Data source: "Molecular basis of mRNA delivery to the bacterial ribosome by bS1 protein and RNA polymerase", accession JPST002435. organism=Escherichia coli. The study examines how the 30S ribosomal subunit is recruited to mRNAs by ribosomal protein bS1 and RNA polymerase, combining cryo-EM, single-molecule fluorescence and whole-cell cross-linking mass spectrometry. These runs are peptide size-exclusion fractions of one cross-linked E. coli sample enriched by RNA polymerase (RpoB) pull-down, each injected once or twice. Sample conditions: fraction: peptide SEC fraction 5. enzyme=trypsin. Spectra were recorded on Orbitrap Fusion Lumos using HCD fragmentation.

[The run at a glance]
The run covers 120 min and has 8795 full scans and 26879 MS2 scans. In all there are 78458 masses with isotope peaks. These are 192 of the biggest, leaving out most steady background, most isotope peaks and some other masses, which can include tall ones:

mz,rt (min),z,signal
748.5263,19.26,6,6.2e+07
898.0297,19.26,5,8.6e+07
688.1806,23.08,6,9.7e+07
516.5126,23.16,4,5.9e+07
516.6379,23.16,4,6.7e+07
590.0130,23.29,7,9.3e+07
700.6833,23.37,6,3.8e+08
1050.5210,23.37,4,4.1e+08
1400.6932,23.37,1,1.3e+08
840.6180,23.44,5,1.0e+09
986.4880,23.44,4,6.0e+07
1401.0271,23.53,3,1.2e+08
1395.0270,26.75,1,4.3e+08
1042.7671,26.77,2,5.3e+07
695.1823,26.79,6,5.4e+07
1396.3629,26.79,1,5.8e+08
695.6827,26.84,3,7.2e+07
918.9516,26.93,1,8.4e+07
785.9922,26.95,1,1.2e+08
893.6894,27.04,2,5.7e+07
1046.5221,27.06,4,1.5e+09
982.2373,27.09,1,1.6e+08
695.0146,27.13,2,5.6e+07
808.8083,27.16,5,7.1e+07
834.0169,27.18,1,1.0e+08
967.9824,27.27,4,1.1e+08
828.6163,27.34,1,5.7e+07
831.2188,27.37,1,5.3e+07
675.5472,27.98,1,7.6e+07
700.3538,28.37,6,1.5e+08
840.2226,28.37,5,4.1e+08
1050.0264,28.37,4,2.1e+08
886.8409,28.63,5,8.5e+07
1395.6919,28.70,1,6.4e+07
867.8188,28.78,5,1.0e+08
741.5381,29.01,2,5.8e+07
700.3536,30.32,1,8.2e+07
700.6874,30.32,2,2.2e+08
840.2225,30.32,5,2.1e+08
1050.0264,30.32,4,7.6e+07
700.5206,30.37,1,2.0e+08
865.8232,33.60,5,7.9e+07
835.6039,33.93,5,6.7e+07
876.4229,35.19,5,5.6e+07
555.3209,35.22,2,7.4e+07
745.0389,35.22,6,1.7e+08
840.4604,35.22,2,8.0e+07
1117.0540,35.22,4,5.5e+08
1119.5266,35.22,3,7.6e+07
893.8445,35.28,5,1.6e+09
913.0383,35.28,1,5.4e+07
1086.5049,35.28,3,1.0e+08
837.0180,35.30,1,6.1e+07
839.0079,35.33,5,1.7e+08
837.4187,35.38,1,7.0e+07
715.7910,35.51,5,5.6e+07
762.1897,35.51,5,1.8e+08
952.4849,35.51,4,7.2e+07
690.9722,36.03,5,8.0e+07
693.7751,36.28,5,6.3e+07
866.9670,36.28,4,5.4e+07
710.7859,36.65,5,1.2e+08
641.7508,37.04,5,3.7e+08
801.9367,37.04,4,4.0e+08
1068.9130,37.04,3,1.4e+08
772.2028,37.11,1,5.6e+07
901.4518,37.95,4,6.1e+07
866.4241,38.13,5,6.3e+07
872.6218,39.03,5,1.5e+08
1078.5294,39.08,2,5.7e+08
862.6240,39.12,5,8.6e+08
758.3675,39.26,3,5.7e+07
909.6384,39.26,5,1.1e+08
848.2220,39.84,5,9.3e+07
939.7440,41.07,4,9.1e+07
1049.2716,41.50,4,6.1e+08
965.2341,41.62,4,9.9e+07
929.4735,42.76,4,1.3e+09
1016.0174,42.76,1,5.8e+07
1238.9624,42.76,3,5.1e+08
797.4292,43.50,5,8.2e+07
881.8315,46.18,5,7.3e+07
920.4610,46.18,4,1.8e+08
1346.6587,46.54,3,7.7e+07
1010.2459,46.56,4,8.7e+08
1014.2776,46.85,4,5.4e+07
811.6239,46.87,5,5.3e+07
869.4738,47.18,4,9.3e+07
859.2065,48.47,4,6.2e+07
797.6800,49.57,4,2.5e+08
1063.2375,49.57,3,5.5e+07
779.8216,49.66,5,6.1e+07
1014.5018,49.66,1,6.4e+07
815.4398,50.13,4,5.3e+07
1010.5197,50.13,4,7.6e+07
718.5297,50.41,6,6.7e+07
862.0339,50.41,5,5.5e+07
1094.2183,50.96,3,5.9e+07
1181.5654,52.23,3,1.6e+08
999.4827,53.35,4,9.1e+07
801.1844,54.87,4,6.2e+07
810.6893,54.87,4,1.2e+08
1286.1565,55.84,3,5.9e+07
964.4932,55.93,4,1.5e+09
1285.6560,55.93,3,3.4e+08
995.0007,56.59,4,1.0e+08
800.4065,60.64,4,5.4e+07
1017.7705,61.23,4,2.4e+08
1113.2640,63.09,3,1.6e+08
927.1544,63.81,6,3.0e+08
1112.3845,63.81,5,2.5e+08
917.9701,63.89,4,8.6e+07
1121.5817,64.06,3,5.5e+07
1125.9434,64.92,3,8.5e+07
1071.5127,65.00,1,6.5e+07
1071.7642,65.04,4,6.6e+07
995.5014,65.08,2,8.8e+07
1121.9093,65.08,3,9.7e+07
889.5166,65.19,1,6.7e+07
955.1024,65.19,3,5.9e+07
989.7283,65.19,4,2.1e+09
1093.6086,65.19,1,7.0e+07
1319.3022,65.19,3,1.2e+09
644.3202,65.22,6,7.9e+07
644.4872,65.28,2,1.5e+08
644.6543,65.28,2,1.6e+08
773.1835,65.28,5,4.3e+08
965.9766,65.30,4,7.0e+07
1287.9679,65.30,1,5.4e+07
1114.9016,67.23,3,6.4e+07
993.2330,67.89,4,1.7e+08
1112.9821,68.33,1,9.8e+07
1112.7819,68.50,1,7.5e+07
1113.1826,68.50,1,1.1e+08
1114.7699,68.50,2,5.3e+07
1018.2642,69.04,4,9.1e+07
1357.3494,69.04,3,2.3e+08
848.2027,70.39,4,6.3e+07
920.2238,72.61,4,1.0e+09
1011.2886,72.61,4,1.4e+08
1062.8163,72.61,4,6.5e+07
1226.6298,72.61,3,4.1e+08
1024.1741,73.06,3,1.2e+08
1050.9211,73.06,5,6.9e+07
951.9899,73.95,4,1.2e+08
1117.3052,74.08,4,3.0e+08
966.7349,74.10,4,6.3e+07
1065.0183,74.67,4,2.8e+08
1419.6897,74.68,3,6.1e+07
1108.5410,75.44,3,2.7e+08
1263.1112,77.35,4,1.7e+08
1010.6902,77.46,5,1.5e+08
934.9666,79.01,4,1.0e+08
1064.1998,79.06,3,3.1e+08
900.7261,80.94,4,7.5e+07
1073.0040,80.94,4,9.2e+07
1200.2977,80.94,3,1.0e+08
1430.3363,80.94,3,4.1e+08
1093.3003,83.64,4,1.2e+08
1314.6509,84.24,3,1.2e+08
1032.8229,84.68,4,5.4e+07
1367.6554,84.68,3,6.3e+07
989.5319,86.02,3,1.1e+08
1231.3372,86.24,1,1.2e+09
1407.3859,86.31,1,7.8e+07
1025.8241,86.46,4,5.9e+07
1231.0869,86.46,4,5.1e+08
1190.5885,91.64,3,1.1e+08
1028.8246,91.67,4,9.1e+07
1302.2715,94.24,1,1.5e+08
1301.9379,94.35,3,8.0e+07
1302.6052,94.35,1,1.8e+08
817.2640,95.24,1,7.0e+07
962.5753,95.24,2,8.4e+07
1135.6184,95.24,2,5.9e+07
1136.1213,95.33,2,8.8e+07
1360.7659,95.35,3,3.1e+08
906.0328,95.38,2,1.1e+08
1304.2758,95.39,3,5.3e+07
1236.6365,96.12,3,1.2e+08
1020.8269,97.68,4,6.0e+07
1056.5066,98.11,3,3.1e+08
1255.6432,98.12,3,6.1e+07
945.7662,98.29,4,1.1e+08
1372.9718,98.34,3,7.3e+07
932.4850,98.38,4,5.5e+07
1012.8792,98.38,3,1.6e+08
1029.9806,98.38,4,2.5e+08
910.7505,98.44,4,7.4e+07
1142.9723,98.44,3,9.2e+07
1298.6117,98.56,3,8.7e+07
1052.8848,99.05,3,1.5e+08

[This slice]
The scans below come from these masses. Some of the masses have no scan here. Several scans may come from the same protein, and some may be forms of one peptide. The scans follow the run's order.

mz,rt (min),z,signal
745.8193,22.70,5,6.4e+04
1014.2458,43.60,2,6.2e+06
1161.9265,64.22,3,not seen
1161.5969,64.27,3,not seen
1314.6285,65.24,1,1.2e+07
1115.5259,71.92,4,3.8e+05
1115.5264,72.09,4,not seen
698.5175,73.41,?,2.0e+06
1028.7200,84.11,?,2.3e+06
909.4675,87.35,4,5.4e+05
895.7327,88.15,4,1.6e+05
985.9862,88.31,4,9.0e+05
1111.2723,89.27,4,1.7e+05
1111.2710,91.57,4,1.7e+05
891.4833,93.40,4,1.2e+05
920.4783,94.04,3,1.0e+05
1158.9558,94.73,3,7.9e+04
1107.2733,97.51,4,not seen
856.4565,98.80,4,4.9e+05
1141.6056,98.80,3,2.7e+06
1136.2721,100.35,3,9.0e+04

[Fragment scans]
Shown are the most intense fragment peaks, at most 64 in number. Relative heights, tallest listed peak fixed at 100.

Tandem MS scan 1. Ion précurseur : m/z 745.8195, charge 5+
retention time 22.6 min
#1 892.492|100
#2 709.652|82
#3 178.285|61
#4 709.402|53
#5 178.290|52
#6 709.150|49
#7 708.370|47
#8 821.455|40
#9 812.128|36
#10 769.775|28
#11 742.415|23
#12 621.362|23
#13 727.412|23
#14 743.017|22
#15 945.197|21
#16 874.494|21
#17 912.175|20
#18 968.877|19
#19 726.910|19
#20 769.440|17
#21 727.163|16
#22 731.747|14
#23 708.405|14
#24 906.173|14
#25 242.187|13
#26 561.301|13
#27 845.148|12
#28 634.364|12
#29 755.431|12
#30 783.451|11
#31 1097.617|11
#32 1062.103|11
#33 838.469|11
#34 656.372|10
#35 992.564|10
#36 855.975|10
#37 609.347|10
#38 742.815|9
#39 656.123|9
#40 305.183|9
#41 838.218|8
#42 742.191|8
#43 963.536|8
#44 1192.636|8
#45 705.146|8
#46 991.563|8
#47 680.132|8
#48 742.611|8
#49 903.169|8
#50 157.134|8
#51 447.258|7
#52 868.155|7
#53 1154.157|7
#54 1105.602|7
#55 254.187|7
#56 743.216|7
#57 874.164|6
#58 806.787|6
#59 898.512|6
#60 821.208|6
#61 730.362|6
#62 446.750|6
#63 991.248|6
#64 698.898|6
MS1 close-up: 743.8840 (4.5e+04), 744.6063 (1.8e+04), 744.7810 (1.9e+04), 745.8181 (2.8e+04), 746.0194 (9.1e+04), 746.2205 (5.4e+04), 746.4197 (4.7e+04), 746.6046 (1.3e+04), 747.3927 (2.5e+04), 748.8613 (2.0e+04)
Assignments:
mz,ion
305.183,y3
447.258,y5
561.301,y6
708.370,y7
821.455,y8
892.492,y9
446.750,y9++
991.563,y10
1105.602,y11
1192.636,y12
621.362,b11++
726.910,b14++
783.451,b15++
731.747,b21+++
769.440,b22+++
812.128,b23+++
845.148,b24+++
874.164,b25+++
912.175,b26+++
945.197,b27+++
968.877,b28+++
742.415,p-NH3^5
727.412,b14++ isotope
742.611,p-NH3^5 isotope
742.815,p-NH3^5 2nd isotope
743.017,p-NH3^5 3rd isotope
769.775,b22+++ isotope
992.564,y10 isotope
Candidate sequences:
* KHQKPVPALNQPGGIVEKEAAIQVSNVAIFNAATGK	0.90

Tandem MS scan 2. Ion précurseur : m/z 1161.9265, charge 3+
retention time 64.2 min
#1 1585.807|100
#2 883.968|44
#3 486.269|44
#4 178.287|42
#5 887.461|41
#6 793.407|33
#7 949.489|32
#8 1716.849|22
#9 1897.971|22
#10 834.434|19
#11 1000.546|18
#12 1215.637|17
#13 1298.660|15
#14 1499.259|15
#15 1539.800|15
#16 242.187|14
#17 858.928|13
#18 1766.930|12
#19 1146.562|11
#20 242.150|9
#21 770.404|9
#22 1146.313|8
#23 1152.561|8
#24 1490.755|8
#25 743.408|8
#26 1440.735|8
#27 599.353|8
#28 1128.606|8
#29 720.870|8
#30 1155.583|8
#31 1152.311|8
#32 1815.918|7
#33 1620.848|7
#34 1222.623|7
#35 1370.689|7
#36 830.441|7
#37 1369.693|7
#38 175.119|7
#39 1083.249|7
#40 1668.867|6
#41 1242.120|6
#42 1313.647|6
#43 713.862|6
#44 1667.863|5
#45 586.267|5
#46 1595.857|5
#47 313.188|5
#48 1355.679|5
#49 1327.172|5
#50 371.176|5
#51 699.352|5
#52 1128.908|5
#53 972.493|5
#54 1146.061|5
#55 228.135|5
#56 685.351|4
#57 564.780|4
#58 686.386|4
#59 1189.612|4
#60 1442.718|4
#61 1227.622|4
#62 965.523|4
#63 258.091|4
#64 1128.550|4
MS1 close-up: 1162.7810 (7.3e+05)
Assignments:
mz,ion
175.119,y1
486.269,y4
599.353,y5
686.386,y6
743.408,y7
830.441,y8
887.461,y9
1000.546,y10
1128.606,y11
1215.637,y12
1585.807,y15
793.407,y15++
1716.849,y16
858.928,y16++
1815.918,y17
972.493,y18++
242.150,b2
313.188,b3
965.523,b9
1222.623,b12
1369.693,b13
685.351,b13++
1440.735,b14
720.870,b14++
1539.800,b15
770.404,b15++
1667.863,b16
834.434,b16++
1766.930,b17
883.968,b17++
1897.971,b18
949.489,b18++
1242.120,b23++
1298.660,b24++
1327.172,b25++
1370.689,b26++
1442.718,b28++
1499.259,b29++
1490.755,b29-NH3++
1155.583,p-H2O+++
228.135,VQ internal
258.091,PC[Carbamidomethyl] internal
371.176,PC[Carbamidomethyl]L internal
586.267,PC[Carbamidomethyl]LSQ internal
699.352,PC[Carbamidomethyl]LSQI internal
1668.867,b16 isotope
Candidate sequences:
* LQAPLAAHYGAEFAVQVMPC[Carbamidomethyl]LSQIGSGSLPVDR with an M+1 precursor	0.99

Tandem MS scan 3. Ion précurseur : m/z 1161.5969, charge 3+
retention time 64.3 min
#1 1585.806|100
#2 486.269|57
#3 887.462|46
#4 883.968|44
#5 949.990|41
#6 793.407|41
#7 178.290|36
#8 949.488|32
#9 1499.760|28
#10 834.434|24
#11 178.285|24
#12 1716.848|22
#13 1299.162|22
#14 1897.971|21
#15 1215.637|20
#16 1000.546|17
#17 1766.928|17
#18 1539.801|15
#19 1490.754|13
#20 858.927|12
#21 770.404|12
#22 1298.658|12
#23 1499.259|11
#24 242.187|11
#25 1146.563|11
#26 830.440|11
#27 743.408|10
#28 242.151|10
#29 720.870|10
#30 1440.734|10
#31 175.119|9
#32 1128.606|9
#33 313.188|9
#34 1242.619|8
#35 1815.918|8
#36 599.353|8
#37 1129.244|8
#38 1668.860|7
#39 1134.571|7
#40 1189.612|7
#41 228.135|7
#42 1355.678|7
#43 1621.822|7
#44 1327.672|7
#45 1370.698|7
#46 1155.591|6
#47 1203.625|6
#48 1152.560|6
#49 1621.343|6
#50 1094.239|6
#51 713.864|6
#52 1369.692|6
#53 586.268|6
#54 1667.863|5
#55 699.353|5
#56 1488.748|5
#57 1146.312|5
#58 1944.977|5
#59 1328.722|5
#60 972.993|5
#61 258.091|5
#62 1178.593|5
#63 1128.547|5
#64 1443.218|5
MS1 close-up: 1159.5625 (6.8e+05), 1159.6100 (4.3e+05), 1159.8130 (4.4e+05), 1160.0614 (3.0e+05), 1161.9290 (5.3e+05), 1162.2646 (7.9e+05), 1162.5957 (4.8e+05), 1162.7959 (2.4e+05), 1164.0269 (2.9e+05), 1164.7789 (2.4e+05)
Assignments:
mz,ion
175.119,y1
486.269,y4
599.353,y5
743.408,y7
830.440,y8
887.462,y9
1000.546,y10
1128.606,y11
1215.637,y12
1328.722,y13
1488.748,y14
1585.806,y15
793.407,y15++
1716.848,y16
858.927,y16++
1815.918,y17
242.151,b2
313.188,b3
1369.692,b13
1440.734,b14
720.870,b14++
1539.801,b15
770.404,b15++
1667.863,b16
834.434,b16++
1766.928,b17
883.968,b17++
1897.971,b18
949.488,b18++
1134.571,b21++
1298.658,b24++
1370.698,b26++
1499.259,b29++
1490.754,b29-NH3++
1155.591,p-H2O+++
228.135,VQ internal
258.091,PC[Carbamidomethyl] internal
586.268,PC[Carbamidomethyl]LSQ internal
699.353,PC[Carbamidomethyl]LSQI internal
949.990,b18++ isotope
1299.162,b24++ isotope
1499.760,b29++ isotope
1668.860,b16 isotope
Candidate sequences:
* LQAPLAAHYGAEFAVQVMPC[Carbamidomethyl]LSQIGSGSLPVDR	0.99

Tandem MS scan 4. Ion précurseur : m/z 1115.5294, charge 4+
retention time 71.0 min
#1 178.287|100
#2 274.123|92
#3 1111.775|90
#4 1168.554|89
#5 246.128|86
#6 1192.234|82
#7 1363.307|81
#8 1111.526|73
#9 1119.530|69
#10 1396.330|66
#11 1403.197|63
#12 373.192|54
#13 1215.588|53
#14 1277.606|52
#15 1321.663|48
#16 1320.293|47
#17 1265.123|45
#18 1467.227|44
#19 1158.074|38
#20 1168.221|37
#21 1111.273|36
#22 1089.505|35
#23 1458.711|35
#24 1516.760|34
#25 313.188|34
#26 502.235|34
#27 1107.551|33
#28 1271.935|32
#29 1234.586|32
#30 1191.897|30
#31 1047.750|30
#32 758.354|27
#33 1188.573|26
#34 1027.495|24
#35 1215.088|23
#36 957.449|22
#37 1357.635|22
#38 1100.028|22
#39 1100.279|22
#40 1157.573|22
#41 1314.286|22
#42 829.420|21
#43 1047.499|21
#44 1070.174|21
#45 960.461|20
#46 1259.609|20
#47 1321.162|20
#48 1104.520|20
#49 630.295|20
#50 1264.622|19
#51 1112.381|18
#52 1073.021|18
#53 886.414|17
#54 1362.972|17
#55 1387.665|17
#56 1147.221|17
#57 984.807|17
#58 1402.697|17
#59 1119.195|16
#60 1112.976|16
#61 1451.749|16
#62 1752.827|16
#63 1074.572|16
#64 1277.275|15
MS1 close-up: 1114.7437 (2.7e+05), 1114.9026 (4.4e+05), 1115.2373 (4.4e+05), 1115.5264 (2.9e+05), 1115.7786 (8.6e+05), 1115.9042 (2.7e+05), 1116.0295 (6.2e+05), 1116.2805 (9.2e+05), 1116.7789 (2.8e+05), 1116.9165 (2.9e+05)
Assignments:
mz,ion
829.420,y7
960.461,y8
1089.505,y9
1188.573,y10
1259.609,y11
1387.665,y12
1458.711,y13
1107.551,y20++
1070.174,y28+++
1119.195,y29+++
1168.221,y30+++
1191.897,y31+++
1234.586,y32+++
1277.275,y33+++
1362.972,y35+++
274.123,b2
373.192,b3
502.235,b4
630.295,b5
758.354,b6
886.414,b7
957.449,b8
1104.520,b9
246.128,a2
1111.273,p-NH3++++
313.188,IAQ internal
1111.526,p-NH3++++ isotope
1111.775,p-NH3++++ 2nd isotope
1168.554,y30+++ isotope
1192.234,y31+++ isotope
1277.606,y33+++ isotope
1363.307,y35+++ isotope
Candidate sequences:
* C[Carbamidomethyl]IVEQQQAFFEQGEEYMKPM[Oxidation]VLADIAQAVEMHESTISR	0.85
* C[Carbamidomethyl]IVEQQQAFFEQGEEYM[Oxidation]KPMVLADIAQAVEMHESTISR	0.05
The peaks do not settle the modification site.

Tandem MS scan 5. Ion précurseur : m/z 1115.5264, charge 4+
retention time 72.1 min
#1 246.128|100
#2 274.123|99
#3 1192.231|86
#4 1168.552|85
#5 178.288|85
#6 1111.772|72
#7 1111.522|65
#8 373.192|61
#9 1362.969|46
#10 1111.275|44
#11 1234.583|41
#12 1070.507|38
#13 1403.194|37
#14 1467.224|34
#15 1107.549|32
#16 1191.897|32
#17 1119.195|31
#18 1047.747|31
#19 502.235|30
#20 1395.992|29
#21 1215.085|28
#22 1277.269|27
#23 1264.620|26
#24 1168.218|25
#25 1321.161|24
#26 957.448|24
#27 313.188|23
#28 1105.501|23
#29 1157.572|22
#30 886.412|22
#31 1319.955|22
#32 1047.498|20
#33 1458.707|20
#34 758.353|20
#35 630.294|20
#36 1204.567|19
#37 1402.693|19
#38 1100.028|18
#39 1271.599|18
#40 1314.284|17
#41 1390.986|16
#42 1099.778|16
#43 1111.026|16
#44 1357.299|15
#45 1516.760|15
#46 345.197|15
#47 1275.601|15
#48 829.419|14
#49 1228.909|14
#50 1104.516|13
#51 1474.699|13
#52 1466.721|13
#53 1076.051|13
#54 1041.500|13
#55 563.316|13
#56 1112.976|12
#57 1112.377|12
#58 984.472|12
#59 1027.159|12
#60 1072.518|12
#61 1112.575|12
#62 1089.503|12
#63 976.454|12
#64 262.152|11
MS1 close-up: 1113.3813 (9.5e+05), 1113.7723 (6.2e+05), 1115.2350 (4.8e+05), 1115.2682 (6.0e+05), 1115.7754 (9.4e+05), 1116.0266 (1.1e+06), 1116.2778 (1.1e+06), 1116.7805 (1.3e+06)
The same precursor as scan 4. A modification may sit on another residue here, which would move the fragments between the two sites. Shared peaks include scan 4's y7, y20++, y29+++, y30+++, y31+++, y32+++, y33+++ and y35+++.
Assignments:
mz,ion
262.152,y2
563.316,y5
829.419,y7
976.454,y8
1105.501,y9
1204.567,y10
1275.601,y11
1474.699,y13
1107.549,y20++
984.472,y26+++
1027.159,y27+++
1119.195,y29+++
1168.218,y30+++
1191.897,y31+++
1234.583,y32+++
1277.269,y33+++
1319.955,y34+++
1362.969,y35+++
1395.992,y36+++
274.123,b2
373.192,b3
502.235,b4
630.294,b5
758.353,b6
886.412,b7
957.448,b8
1104.516,b9
1041.500,y9-CH4SO
246.128,a2
345.197,a3
1111.026,p-H2O++++
1111.275,p-NH3++++
313.188,IAQ internal
1111.522,p-NH3++++ isotope
1111.772,p-NH3++++ 2nd isotope
1168.552,y30+++ isotope
1192.231,y31+++ isotope
Candidate sequences:
* C[Carbamidomethyl]IVEQQQAFFEQGEEYMKPMVLADIAQAVEM[Oxidation]HESTISR	0.99

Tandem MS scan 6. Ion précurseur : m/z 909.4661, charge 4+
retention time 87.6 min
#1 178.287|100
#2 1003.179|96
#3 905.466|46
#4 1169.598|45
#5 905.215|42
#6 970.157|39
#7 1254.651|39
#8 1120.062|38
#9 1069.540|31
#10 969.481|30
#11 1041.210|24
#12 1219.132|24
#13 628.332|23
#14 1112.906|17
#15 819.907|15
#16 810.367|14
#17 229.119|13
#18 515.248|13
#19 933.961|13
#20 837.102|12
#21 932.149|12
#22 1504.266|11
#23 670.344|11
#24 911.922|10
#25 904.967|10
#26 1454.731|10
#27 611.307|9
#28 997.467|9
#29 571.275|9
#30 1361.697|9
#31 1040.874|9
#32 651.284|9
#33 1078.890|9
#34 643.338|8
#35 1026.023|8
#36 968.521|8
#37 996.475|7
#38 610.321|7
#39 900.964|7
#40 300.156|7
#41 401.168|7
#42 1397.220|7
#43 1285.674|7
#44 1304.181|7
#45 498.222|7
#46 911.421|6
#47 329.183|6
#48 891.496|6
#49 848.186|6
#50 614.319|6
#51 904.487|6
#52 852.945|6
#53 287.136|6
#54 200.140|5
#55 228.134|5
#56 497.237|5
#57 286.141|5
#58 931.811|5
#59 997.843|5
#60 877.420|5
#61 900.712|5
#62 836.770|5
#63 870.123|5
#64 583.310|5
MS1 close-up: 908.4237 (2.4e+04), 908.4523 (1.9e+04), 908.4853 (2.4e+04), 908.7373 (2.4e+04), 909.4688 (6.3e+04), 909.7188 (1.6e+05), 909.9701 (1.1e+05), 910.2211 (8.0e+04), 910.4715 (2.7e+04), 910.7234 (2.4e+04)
Assignments:
mz,ion
1285.674,y11
643.338,y11++
819.907,y14++
877.420,y15++
933.961,y16++
969.481,y17++
1026.023,y18++
1069.540,y19++
1120.062,y20++
1169.598,y21++
1219.132,y22++
1254.651,y23++
836.770,y23+++
1304.181,y24++
1361.697,y25++
1397.220,y26++
931.811,y26+++
1454.731,y27++
970.157,y27+++
1504.266,y28++
1003.179,y28+++
1040.874,y29+++
1078.890,y30+++
229.119,b2
300.156,b3
515.248,b5
628.332,b6
497.237,b5-H2O
498.222,b5-NH3
610.321,b6-H2O
611.307,b6-NH3
904.967,p-H2O++++
905.215,p-NH3++++
200.140,NI-CO internal
228.134,NI internal
286.141,VDA internal
287.136,ATN internal
329.183,TNI internal
401.168,VDAD internal
837.102,y23+++ isotope
905.466,p-NH3++++ isotope
932.149,y26+++ isotope
1041.210,y29+++ isotope
Candidate sequences:
* LDATNIVDADVAVVTSIALDHTDWLGPDRESIGR	0.99

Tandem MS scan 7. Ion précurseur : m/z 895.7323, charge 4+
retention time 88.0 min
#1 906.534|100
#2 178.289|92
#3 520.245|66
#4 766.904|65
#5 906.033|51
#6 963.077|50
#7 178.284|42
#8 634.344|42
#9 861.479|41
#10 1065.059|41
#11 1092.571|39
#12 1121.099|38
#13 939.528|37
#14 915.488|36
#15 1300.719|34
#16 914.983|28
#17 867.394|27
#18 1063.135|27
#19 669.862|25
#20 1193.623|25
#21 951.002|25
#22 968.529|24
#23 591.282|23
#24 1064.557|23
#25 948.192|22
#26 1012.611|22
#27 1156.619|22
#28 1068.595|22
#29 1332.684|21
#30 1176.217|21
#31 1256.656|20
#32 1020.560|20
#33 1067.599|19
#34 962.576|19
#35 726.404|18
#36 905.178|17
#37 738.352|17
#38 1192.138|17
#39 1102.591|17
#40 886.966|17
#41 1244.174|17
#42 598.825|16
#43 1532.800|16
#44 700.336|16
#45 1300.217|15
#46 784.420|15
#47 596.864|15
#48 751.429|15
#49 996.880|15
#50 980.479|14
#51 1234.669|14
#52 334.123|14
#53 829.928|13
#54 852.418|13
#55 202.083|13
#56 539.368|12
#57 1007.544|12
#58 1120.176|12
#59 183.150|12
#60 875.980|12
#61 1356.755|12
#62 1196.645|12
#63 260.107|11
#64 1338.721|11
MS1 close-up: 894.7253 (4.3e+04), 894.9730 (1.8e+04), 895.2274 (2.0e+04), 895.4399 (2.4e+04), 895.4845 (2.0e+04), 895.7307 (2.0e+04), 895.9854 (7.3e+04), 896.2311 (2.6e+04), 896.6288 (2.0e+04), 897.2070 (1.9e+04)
Assignments:
mz,ion
520.245,y4
591.282,y5
738.352,y6
867.394,y7
980.479,y8
829.928,y14++
914.983,y16++
1064.557,y19++
1121.099,y20++
1156.619,y21++
1192.138,y22++
1256.656,y23++
539.368,b5
968.529,b11
1067.599,b12
1196.645,b13
598.825,b13++
634.344,b14++
1338.721,b15
669.862,b15++
726.404,b16++
875.980,b19++
1300.217,b27++
1356.755,b28++
996.880,b30+++
1020.560,b31+++
1234.669,b26-H2O++
915.488,y16++ isotope
1065.059,y19++ isotope
1068.595,b12 isotope
1300.719,b27++ isotope
Candidate sequences:
* RVAVIGGGNSGVEAAIDLAGIVEHVTLLEFAPEM[Oxidation]K with an M+1 precursor	0.90

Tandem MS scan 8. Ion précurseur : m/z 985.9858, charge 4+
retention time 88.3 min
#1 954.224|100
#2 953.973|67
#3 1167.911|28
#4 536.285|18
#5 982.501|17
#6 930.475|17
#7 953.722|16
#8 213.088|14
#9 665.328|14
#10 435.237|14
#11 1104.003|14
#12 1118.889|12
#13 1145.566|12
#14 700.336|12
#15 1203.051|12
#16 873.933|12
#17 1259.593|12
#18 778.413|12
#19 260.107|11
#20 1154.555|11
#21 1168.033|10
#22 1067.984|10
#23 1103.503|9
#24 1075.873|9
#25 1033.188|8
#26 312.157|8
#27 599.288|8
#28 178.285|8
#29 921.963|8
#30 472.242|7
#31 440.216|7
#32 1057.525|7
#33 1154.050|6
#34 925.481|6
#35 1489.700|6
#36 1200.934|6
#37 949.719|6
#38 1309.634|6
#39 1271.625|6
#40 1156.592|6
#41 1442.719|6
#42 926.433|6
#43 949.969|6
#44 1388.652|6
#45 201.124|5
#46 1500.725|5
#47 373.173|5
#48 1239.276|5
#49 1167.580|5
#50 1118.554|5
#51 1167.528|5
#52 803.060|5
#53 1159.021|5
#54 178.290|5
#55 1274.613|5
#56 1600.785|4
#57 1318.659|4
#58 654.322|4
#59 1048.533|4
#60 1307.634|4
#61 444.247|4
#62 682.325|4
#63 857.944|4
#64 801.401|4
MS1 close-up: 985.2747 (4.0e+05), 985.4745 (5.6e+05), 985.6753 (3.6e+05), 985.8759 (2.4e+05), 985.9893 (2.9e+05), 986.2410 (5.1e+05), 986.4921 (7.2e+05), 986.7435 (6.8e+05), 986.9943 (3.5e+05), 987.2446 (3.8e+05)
Assignments:
mz,ion
1057.525,y9
1156.592,y10
1118.554,y28+++
1167.580,y29+++
953.722,y32++++
440.216,b5
1145.566,y19-H2O++
953.973,y32++++ isotope
954.224,y32++++ 2nd isotope
1118.889,y28+++ isotope
1167.911,y29+++ isotope
Candidate sequences:
* GAPDVFEQFNTAVQKLEEIQEC[Carbamidomethyl]HLVSGDFDYLLK with an M+1 precursor	0.45
* GAPDVFEQFN[Deamidated]TAVQKLEEIQEC[Carbamidomethyl]HLVSGDFDYLLK	0.05

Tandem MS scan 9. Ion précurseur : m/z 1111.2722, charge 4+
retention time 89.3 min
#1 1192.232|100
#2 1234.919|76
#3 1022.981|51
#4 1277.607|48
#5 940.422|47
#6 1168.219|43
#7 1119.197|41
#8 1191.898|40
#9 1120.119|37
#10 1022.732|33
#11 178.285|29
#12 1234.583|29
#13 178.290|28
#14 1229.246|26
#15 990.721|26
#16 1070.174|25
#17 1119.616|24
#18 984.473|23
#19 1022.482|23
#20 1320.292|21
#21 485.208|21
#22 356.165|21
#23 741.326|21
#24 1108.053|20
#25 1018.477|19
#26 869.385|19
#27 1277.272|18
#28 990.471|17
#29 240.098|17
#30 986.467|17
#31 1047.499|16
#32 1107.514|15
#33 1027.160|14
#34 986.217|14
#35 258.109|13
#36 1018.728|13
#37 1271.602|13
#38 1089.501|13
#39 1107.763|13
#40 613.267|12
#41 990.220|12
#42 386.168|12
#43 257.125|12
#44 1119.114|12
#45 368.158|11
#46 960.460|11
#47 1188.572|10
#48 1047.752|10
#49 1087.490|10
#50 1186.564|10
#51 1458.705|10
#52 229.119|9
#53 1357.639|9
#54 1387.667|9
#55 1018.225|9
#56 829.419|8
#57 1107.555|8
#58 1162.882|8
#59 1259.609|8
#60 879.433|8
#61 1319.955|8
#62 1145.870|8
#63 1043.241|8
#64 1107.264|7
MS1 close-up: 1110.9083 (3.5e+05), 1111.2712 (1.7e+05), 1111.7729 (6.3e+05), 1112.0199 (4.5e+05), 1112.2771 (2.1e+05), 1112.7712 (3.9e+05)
Compared with scan 5, the neutral mass is about 17.02 Da lighter. The peaks in common include scan 5's y26+++, y27+++, y29+++, y30+++, y31+++, y32+++, y33+++ and y34+++. Moved by the same mass: that scan's b3 to 356.165, b4 to 485.208, b5 to 613.267, b6 to 741.326, b7 to 869.385.
Assignments:
mz,ion
829.419,y7
960.460,y8
1089.501,y9
1188.572,y10
1259.609,y11
1387.667,y12
1458.705,y13
879.433,y16++
1107.555,y20++
984.473,y26+++
1027.160,y27+++
1070.174,y28+++
1119.197,y29+++
1168.219,y30+++
1191.898,y31+++
1234.583,y32+++
1277.272,y33+++
1319.955,y34+++
1022.482,y35++++
356.165,b3
485.208,b4
613.267,b5
741.326,b6
869.385,b7
940.422,b8
1087.490,b9
368.158,EQQ-H2O internal
386.168,EQQ internal
1022.732,y35++++ isotope
1022.981,y35++++ 2nd isotope
1108.053,y20++ isotope
1192.232,y31+++ isotope
1234.919,y32+++ isotope
1277.607,y33+++ isotope
1320.292,y34+++ isotope
Candidate sequences:
* C[Pyro-carbamidomethyl]IVEQQQAFFEQGEEYMKPM[Oxidation]VLADIAQAVEMHESTISR	0.65
* C[Pyro-carbamidomethyl]IVEQQQAFFEQGEEYM[Oxidation]KPMVLADIAQAVEMHESTISR	0.05
The peaks do not settle the modification site.

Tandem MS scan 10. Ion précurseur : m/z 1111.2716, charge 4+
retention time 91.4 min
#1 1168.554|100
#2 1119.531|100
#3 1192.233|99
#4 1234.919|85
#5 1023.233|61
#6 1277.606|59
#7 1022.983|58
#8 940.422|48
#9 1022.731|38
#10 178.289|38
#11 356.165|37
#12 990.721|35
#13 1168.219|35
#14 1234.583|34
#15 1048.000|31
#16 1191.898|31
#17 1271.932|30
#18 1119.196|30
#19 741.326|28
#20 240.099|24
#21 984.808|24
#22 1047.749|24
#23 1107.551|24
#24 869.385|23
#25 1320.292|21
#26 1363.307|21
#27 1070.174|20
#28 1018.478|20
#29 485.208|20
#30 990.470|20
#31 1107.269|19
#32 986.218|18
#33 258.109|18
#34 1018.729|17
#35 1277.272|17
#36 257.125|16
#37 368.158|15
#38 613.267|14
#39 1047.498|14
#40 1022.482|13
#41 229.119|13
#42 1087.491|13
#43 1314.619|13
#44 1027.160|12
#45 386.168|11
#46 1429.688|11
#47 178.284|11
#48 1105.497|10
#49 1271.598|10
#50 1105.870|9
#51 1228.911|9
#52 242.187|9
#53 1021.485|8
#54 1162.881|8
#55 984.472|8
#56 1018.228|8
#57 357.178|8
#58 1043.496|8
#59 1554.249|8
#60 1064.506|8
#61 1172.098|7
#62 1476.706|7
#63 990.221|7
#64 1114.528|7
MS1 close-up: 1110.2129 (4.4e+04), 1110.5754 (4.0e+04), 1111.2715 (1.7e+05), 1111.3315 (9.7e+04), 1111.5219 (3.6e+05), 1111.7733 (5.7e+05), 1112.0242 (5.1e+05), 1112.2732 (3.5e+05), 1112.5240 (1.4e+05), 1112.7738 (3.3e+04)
Assignments:
mz,ion
1105.497,y9
1107.551,y20++
984.472,y26+++
1027.160,y27+++
1070.174,y28+++
1119.196,y29+++
1168.219,y30+++
1191.898,y31+++
1234.583,y32+++
1277.272,y33+++
1022.482,y35++++
356.165,b3
485.208,b4
613.267,b5
741.326,b6
869.385,b7
940.422,b8
1087.491,b9
357.178,VEQ internal
368.158,EQQ-H2O internal
386.168,EQQ internal
984.808,y26+++ isotope
1022.731,y35++++ isotope
1022.983,y35++++ 2nd isotope
1023.233,y35++++ 3rd isotope
1119.531,y29+++ isotope
1168.554,y30+++ isotope
1192.233,y31+++ isotope
1234.919,y32+++ isotope
1277.606,y33+++ isotope
Candidate sequences:
* C[Pyro-carbamidomethyl]IVEQQQAFFEQGEEYMKPMVLADIAQAVEM[Oxidation]HESTISR	0.35

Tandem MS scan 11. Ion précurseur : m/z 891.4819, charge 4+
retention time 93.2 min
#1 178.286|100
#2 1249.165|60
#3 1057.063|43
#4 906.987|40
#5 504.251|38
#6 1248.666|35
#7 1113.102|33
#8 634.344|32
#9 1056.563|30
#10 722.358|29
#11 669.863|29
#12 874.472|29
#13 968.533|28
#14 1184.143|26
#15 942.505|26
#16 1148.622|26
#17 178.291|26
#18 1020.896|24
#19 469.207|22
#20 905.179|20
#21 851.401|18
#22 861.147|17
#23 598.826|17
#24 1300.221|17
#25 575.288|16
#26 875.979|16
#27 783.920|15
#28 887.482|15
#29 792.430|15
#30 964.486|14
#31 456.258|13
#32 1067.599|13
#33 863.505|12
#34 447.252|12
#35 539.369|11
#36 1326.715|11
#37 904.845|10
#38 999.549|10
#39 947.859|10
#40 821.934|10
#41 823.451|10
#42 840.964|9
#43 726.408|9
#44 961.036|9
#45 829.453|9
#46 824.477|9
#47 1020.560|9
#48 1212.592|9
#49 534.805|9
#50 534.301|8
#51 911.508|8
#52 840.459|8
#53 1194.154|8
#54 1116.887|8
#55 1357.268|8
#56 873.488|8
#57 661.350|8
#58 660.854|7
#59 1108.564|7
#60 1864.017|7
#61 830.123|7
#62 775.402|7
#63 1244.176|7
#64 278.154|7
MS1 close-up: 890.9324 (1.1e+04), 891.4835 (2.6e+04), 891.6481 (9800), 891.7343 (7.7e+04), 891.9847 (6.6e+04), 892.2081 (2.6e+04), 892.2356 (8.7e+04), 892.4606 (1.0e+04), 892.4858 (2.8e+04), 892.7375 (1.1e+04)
Assignments:
mz,ion
278.154,y2
504.251,y4
575.288,y5
722.358,y6
851.401,y7
964.486,y8
821.934,y14++
906.987,y16++
942.505,y17++
1056.563,y19++
1113.102,y20++
1148.622,y21++
1184.143,y22++
1248.666,y23++
1326.715,y25++
539.369,b5
824.477,b9
911.508,b10
456.258,b10++
968.533,b11
1067.599,b12
534.301,b12++
598.826,b13++
634.344,b14++
669.863,b15++
726.408,b16++
783.920,b17++
840.459,b18++
875.979,b19++
961.036,b21++
829.453,b26+++
1300.221,b27++
904.845,b28+++
947.859,b29+++
1020.560,b31+++
447.252,b10-H2O++
660.854,b15-H2O++
661.350,b15-NH3++
775.402,b17-NH3++
534.805,b12++ isotope
840.964,b18++ isotope
905.179,b28+++ isotope
1020.896,b31+++ isotope
1057.063,y19++ isotope
1249.165,y23++ isotope
Candidate sequences:
* RVAVIGGGNSGVEAAIDLAGIVEHVTLLEFAPEMK	0.99

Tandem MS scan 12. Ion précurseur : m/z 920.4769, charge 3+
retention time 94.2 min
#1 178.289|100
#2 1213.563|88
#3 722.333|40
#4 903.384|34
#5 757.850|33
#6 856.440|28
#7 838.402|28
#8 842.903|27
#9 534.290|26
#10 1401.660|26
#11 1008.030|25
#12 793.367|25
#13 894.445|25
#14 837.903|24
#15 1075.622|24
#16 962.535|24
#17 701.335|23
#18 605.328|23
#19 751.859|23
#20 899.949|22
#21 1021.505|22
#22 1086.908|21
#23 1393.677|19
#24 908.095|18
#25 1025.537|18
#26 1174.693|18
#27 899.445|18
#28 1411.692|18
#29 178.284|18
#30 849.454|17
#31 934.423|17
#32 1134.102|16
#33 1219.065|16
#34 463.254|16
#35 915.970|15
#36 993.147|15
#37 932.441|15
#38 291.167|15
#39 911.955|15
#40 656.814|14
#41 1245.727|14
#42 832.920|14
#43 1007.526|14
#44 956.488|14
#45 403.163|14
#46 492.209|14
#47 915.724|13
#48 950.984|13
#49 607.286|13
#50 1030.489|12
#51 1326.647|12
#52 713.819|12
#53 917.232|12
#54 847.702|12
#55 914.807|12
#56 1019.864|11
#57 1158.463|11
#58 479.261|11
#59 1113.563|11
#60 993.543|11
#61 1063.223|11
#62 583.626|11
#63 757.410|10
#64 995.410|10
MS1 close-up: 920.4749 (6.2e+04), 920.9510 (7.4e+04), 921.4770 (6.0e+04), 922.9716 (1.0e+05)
Assignments:
mz,ion
291.167,y3
463.254,y5
534.290,y6
605.328,y7
849.454,y9
962.535,y10
1075.622,y11
1174.693,y12
1245.727,y13
1030.489,b10
914.807,p-NH3+++
Candidate sequences:
* ITGAEDAC[Carbamidomethyl]IVNNNAAAVLLMLAATASGK	0.90

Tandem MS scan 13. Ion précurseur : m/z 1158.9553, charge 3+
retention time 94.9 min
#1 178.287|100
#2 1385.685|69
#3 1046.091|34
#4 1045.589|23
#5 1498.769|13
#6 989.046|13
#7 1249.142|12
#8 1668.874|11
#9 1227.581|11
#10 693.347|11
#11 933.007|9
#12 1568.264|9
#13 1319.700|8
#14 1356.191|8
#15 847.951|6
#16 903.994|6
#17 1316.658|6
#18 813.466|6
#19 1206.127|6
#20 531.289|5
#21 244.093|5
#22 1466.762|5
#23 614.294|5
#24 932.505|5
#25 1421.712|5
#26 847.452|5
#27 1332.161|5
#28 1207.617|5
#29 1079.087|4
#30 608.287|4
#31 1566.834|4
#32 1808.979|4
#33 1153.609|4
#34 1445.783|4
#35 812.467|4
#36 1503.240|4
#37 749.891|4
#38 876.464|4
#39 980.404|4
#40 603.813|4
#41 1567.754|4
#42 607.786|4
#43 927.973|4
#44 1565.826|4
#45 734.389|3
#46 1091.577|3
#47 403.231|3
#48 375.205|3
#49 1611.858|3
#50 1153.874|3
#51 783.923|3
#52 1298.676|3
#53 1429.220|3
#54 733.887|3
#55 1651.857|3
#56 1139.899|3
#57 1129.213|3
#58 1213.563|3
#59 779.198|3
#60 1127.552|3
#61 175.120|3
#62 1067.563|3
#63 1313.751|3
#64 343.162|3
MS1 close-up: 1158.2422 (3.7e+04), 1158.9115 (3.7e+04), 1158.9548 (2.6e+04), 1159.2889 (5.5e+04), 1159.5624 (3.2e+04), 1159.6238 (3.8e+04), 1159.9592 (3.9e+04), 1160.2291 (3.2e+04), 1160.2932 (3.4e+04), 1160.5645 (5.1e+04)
Assignments:
mz,ion
175.120,y1
403.231,y3
531.289,y5
1385.685,y12
693.347,y12++
1498.769,y13
749.891,y13++
1611.858,y14
1668.874,y15
603.813,b12++
1319.700,b13
1466.762,b14
733.887,b14++
1565.826,b15
847.452,b16++
903.994,b17++
932.505,b18++
989.046,b19++
1045.589,b20++
1651.857,y15-NH3
375.205,FVQ internal
734.389,b14++ isotope
847.951,b16++ isotope
933.007,b18++ isotope
1046.091,b20++ isotope
1566.834,b15 isotope
Candidate sequences:
* VSGDIHNIELAGIFVQIGLLPNTNWLEGAVER	0.90

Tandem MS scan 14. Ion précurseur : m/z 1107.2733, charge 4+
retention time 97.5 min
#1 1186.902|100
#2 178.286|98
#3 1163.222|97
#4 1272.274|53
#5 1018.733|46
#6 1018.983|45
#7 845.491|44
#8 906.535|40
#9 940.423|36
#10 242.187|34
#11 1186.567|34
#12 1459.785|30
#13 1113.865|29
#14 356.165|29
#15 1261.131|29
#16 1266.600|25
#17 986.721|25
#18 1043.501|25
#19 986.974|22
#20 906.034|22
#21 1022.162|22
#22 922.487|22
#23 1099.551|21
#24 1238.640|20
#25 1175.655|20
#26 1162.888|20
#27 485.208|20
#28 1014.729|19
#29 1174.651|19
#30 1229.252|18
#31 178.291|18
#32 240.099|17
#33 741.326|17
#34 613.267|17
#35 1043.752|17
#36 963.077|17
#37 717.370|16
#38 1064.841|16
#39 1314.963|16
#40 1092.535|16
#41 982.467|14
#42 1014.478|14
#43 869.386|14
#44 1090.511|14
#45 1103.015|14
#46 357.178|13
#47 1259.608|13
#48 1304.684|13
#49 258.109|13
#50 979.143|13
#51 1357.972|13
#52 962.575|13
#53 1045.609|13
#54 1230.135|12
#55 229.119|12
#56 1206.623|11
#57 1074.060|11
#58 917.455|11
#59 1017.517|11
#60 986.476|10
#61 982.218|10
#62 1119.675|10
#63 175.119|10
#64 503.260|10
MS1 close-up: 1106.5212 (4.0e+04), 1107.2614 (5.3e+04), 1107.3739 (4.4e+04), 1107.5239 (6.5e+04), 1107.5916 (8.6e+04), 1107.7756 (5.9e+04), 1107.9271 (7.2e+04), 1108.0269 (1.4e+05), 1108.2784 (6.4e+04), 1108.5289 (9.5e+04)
Assignments:
mz,ion
175.119,y1
1259.608,y11
1099.551,y20++
979.143,y26+++
1064.841,y28+++
1113.865,y29+++
1162.888,y30+++
1186.567,y31+++
1229.252,y32+++
356.165,b3
485.208,b4
613.267,b5
741.326,b6
869.386,b7
940.423,b8
1103.015,p-NH3++++
357.178,VEQ internal
1186.902,y31+++ isotope
Candidate sequences:
* C[Pyro-carbamidomethyl]IVEQQQAFFEQGEEYMKPMVLADIAQAVEMHESTISR	0.40

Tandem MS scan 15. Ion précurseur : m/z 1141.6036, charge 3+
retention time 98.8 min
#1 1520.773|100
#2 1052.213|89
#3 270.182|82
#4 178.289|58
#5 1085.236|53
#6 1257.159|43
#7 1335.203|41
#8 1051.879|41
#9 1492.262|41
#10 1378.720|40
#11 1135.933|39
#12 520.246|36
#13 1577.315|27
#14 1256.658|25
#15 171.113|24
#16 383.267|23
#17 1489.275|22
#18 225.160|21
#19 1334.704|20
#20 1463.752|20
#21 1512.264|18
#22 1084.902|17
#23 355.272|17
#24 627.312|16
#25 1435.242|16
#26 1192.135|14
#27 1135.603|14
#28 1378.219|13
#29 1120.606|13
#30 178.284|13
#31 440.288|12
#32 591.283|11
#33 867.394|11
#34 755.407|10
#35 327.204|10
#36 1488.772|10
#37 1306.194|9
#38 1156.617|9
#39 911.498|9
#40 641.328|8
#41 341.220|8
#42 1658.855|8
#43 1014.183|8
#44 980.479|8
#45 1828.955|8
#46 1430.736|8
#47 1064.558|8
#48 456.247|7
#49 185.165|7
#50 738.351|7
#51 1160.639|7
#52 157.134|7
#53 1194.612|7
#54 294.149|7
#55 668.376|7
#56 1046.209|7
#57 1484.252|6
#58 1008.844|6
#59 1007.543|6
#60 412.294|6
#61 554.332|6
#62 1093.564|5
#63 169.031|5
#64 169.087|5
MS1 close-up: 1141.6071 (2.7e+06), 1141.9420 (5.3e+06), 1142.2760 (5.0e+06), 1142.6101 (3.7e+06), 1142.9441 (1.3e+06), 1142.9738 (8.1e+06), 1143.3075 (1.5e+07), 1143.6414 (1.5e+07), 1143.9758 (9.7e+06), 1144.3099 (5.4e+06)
Assignments:
mz,ion
294.149,y2
520.246,y4
591.283,y5
738.351,y6
867.394,y7
980.479,y8
1093.564,y9
1194.612,y10
1430.736,y12
1658.855,y14
1828.955,y16
1064.558,y19++
1156.617,y21++
1192.135,y22++
1256.658,y23++
1306.194,y24++
1334.704,y25++
1378.219,y26++
1435.242,y27++
1463.752,y28++
1492.262,y29++
1520.773,y30++
1577.315,y31++
1051.879,y31+++
1084.902,y32+++
171.113,b2
270.182,b3
383.267,b4
440.288,b5
554.332,b7
668.376,b8
755.407,b9
911.498,b11
456.247,y4-CH4SO
1488.772,y30-CH4SO++
1512.264,y30-NH3++
355.272,a4
412.294,a5
1135.603,p-H2O+++
1135.933,p-NH3+++
327.204,VIGG internal
341.220,AVIG internal
1052.213,y31+++ isotope
1085.236,y32+++ isotope
1257.159,y23++ isotope
1335.203,y25++ isotope
1378.720,y26++ isotope
1489.275,y30-CH4SO++ isotope
Candidate sequences:
* VAVIGGGNSGVEAAIDLAGIVEHVTLLEFAPEM[Oxidation]K	0.99

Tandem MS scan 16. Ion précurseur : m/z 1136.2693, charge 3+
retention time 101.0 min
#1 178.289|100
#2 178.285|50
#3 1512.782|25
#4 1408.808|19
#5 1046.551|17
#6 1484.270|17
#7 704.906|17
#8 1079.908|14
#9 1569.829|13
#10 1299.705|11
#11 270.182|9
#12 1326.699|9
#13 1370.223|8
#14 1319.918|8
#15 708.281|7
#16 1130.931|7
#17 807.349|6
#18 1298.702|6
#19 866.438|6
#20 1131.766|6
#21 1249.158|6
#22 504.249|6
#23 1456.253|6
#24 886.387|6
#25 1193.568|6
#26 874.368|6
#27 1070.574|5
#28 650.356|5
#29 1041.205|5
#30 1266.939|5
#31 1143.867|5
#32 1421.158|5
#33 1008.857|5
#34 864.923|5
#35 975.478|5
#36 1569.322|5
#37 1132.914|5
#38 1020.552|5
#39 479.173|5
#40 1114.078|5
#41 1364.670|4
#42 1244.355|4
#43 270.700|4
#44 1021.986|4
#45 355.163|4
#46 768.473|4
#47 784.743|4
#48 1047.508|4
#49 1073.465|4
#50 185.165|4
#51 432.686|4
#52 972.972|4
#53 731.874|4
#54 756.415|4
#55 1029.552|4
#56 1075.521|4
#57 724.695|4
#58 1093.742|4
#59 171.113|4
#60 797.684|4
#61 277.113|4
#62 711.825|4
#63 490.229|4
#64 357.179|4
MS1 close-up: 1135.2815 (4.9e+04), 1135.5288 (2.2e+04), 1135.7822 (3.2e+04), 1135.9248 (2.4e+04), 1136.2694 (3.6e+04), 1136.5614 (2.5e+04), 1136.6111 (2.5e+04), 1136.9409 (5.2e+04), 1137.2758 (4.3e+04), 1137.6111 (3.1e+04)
Compared with scan 15, this peptide measures about 16.00 Da lighter. The peaks in common include that scan's b2 and b3. Moved by the same mass, divided by the ion's charge: scan 15's y4 to 504.249, y25++ to 1326.699, y26++ to 1370.223, y29++ to 1484.270, y30++ to 1512.782.
Assignments:
mz,ion
504.249,y4
1326.699,y25++
1370.223,y26++
1484.270,y29++
1512.782,y30++
1569.322,y31++
1046.551,y31+++
171.113,b2
270.182,b3
650.356,b8-H2O
1569.829,y31++ isotope
Candidate sequences:
* VAVIGGGNSGVEAAIDLAGIVEHVTLLEFAPEMK	0.60

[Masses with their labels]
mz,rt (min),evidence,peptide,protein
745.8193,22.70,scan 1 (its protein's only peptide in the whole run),KHQKPVPALNQPGGIVEKEAAIQVSNVAIFNAATGK,rplX (rests on one peptide)
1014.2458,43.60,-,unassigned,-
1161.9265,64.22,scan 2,LQAPLAAHYGAEFAVQVMPC[Carbamidomethyl]LSQIGSGSLPVDR with an M+1 precursor,selA
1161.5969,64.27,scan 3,LQAPLAAHYGAEFAVQVMPC[Carbamidomethyl]LSQIGSGSLPVDR,selA
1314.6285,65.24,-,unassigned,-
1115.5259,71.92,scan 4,C[Carbamidomethyl]IVEQQQAFFEQGEEYMKPM[Oxidation]VLADIAQAVEMHESTISR (site uncertain),rpoN
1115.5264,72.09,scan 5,C[Carbamidomethyl]IVEQQQAFFEQGEEYMKPMVLADIAQAVEM[Oxidation]HESTISR,rpoN
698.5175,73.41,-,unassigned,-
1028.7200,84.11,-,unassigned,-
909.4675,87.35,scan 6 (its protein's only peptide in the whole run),LDATNIVDADVAVVTSIALDHTDWLGPDRESIGR,folC (rests on one peptide)
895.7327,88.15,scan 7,RVAVIGGGNSGVEAAIDLAGIVEHVTLLEFAPEM[Oxidation]K with an M+1 precursor,ahpF
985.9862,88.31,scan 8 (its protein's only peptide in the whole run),GAPDVFEQFNTAVQKLEEIQEC[Carbamidomethyl]HLVSGDFDYLLK with an M+1 precursor (only a guess),"lrp, if the peptide is right (rests on one peptide)"
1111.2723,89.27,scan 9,C[Pyro-carbamidomethyl]IVEQQQAFFEQGEEYMKPM[Oxidation]VLADIAQAVEMHESTISR (uncertain),"rpoN, if the peptide is right"
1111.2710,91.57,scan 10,C[Pyro-carbamidomethyl]IVEQQQAFFEQGEEYMKPMVLADIAQAVEM[Oxidation]HESTISR (only a guess),"rpoN, if the peptide is right"
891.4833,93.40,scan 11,RVAVIGGGNSGVEAAIDLAGIVEHVTLLEFAPEMK,ahpF
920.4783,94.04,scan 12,ITGAEDAC[Carbamidomethyl]IVNNNAAAVLLMLAATASGK,selA
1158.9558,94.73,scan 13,VSGDIHNIELAGIFVQIGLLPNTNWLEGAVER,ahpF
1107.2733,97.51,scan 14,C[Pyro-carbamidomethyl]IVEQQQAFFEQGEEYMKPMVLADIAQAVEMHESTISR (only a guess),"rpoN, if the peptide is right"
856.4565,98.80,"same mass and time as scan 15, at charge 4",VAVIGGGNSGVEAAIDLAGIVEHVTLLEFAPEM[Oxidation]K,ahpF
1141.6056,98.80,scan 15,VAVIGGGNSGVEAAIDLAGIVEHVTLLEFAPEM[Oxidation]K,ahpF
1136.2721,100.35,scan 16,VAVIGGGNSGVEAAIDLAGIVEHVTLLEFAPEMK (uncertain),"ahpF, if the peptide is right"

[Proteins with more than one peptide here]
- Scans 2, 3 and 12: 2 peptides of L-seryl-tRNA(Sec) selenium transferase (selA, P0A822). These scans cover residues 141-168 and 371-403 of its 463 residues.
- Scans 7, 11, 13 and 15: 3 peptides of Alkyl hydroperoxide reductase subunit F (ahpF, P35340). These scans cover residues 357-391 and 433-464 of its 521 residues. Scan 16 may belong here too.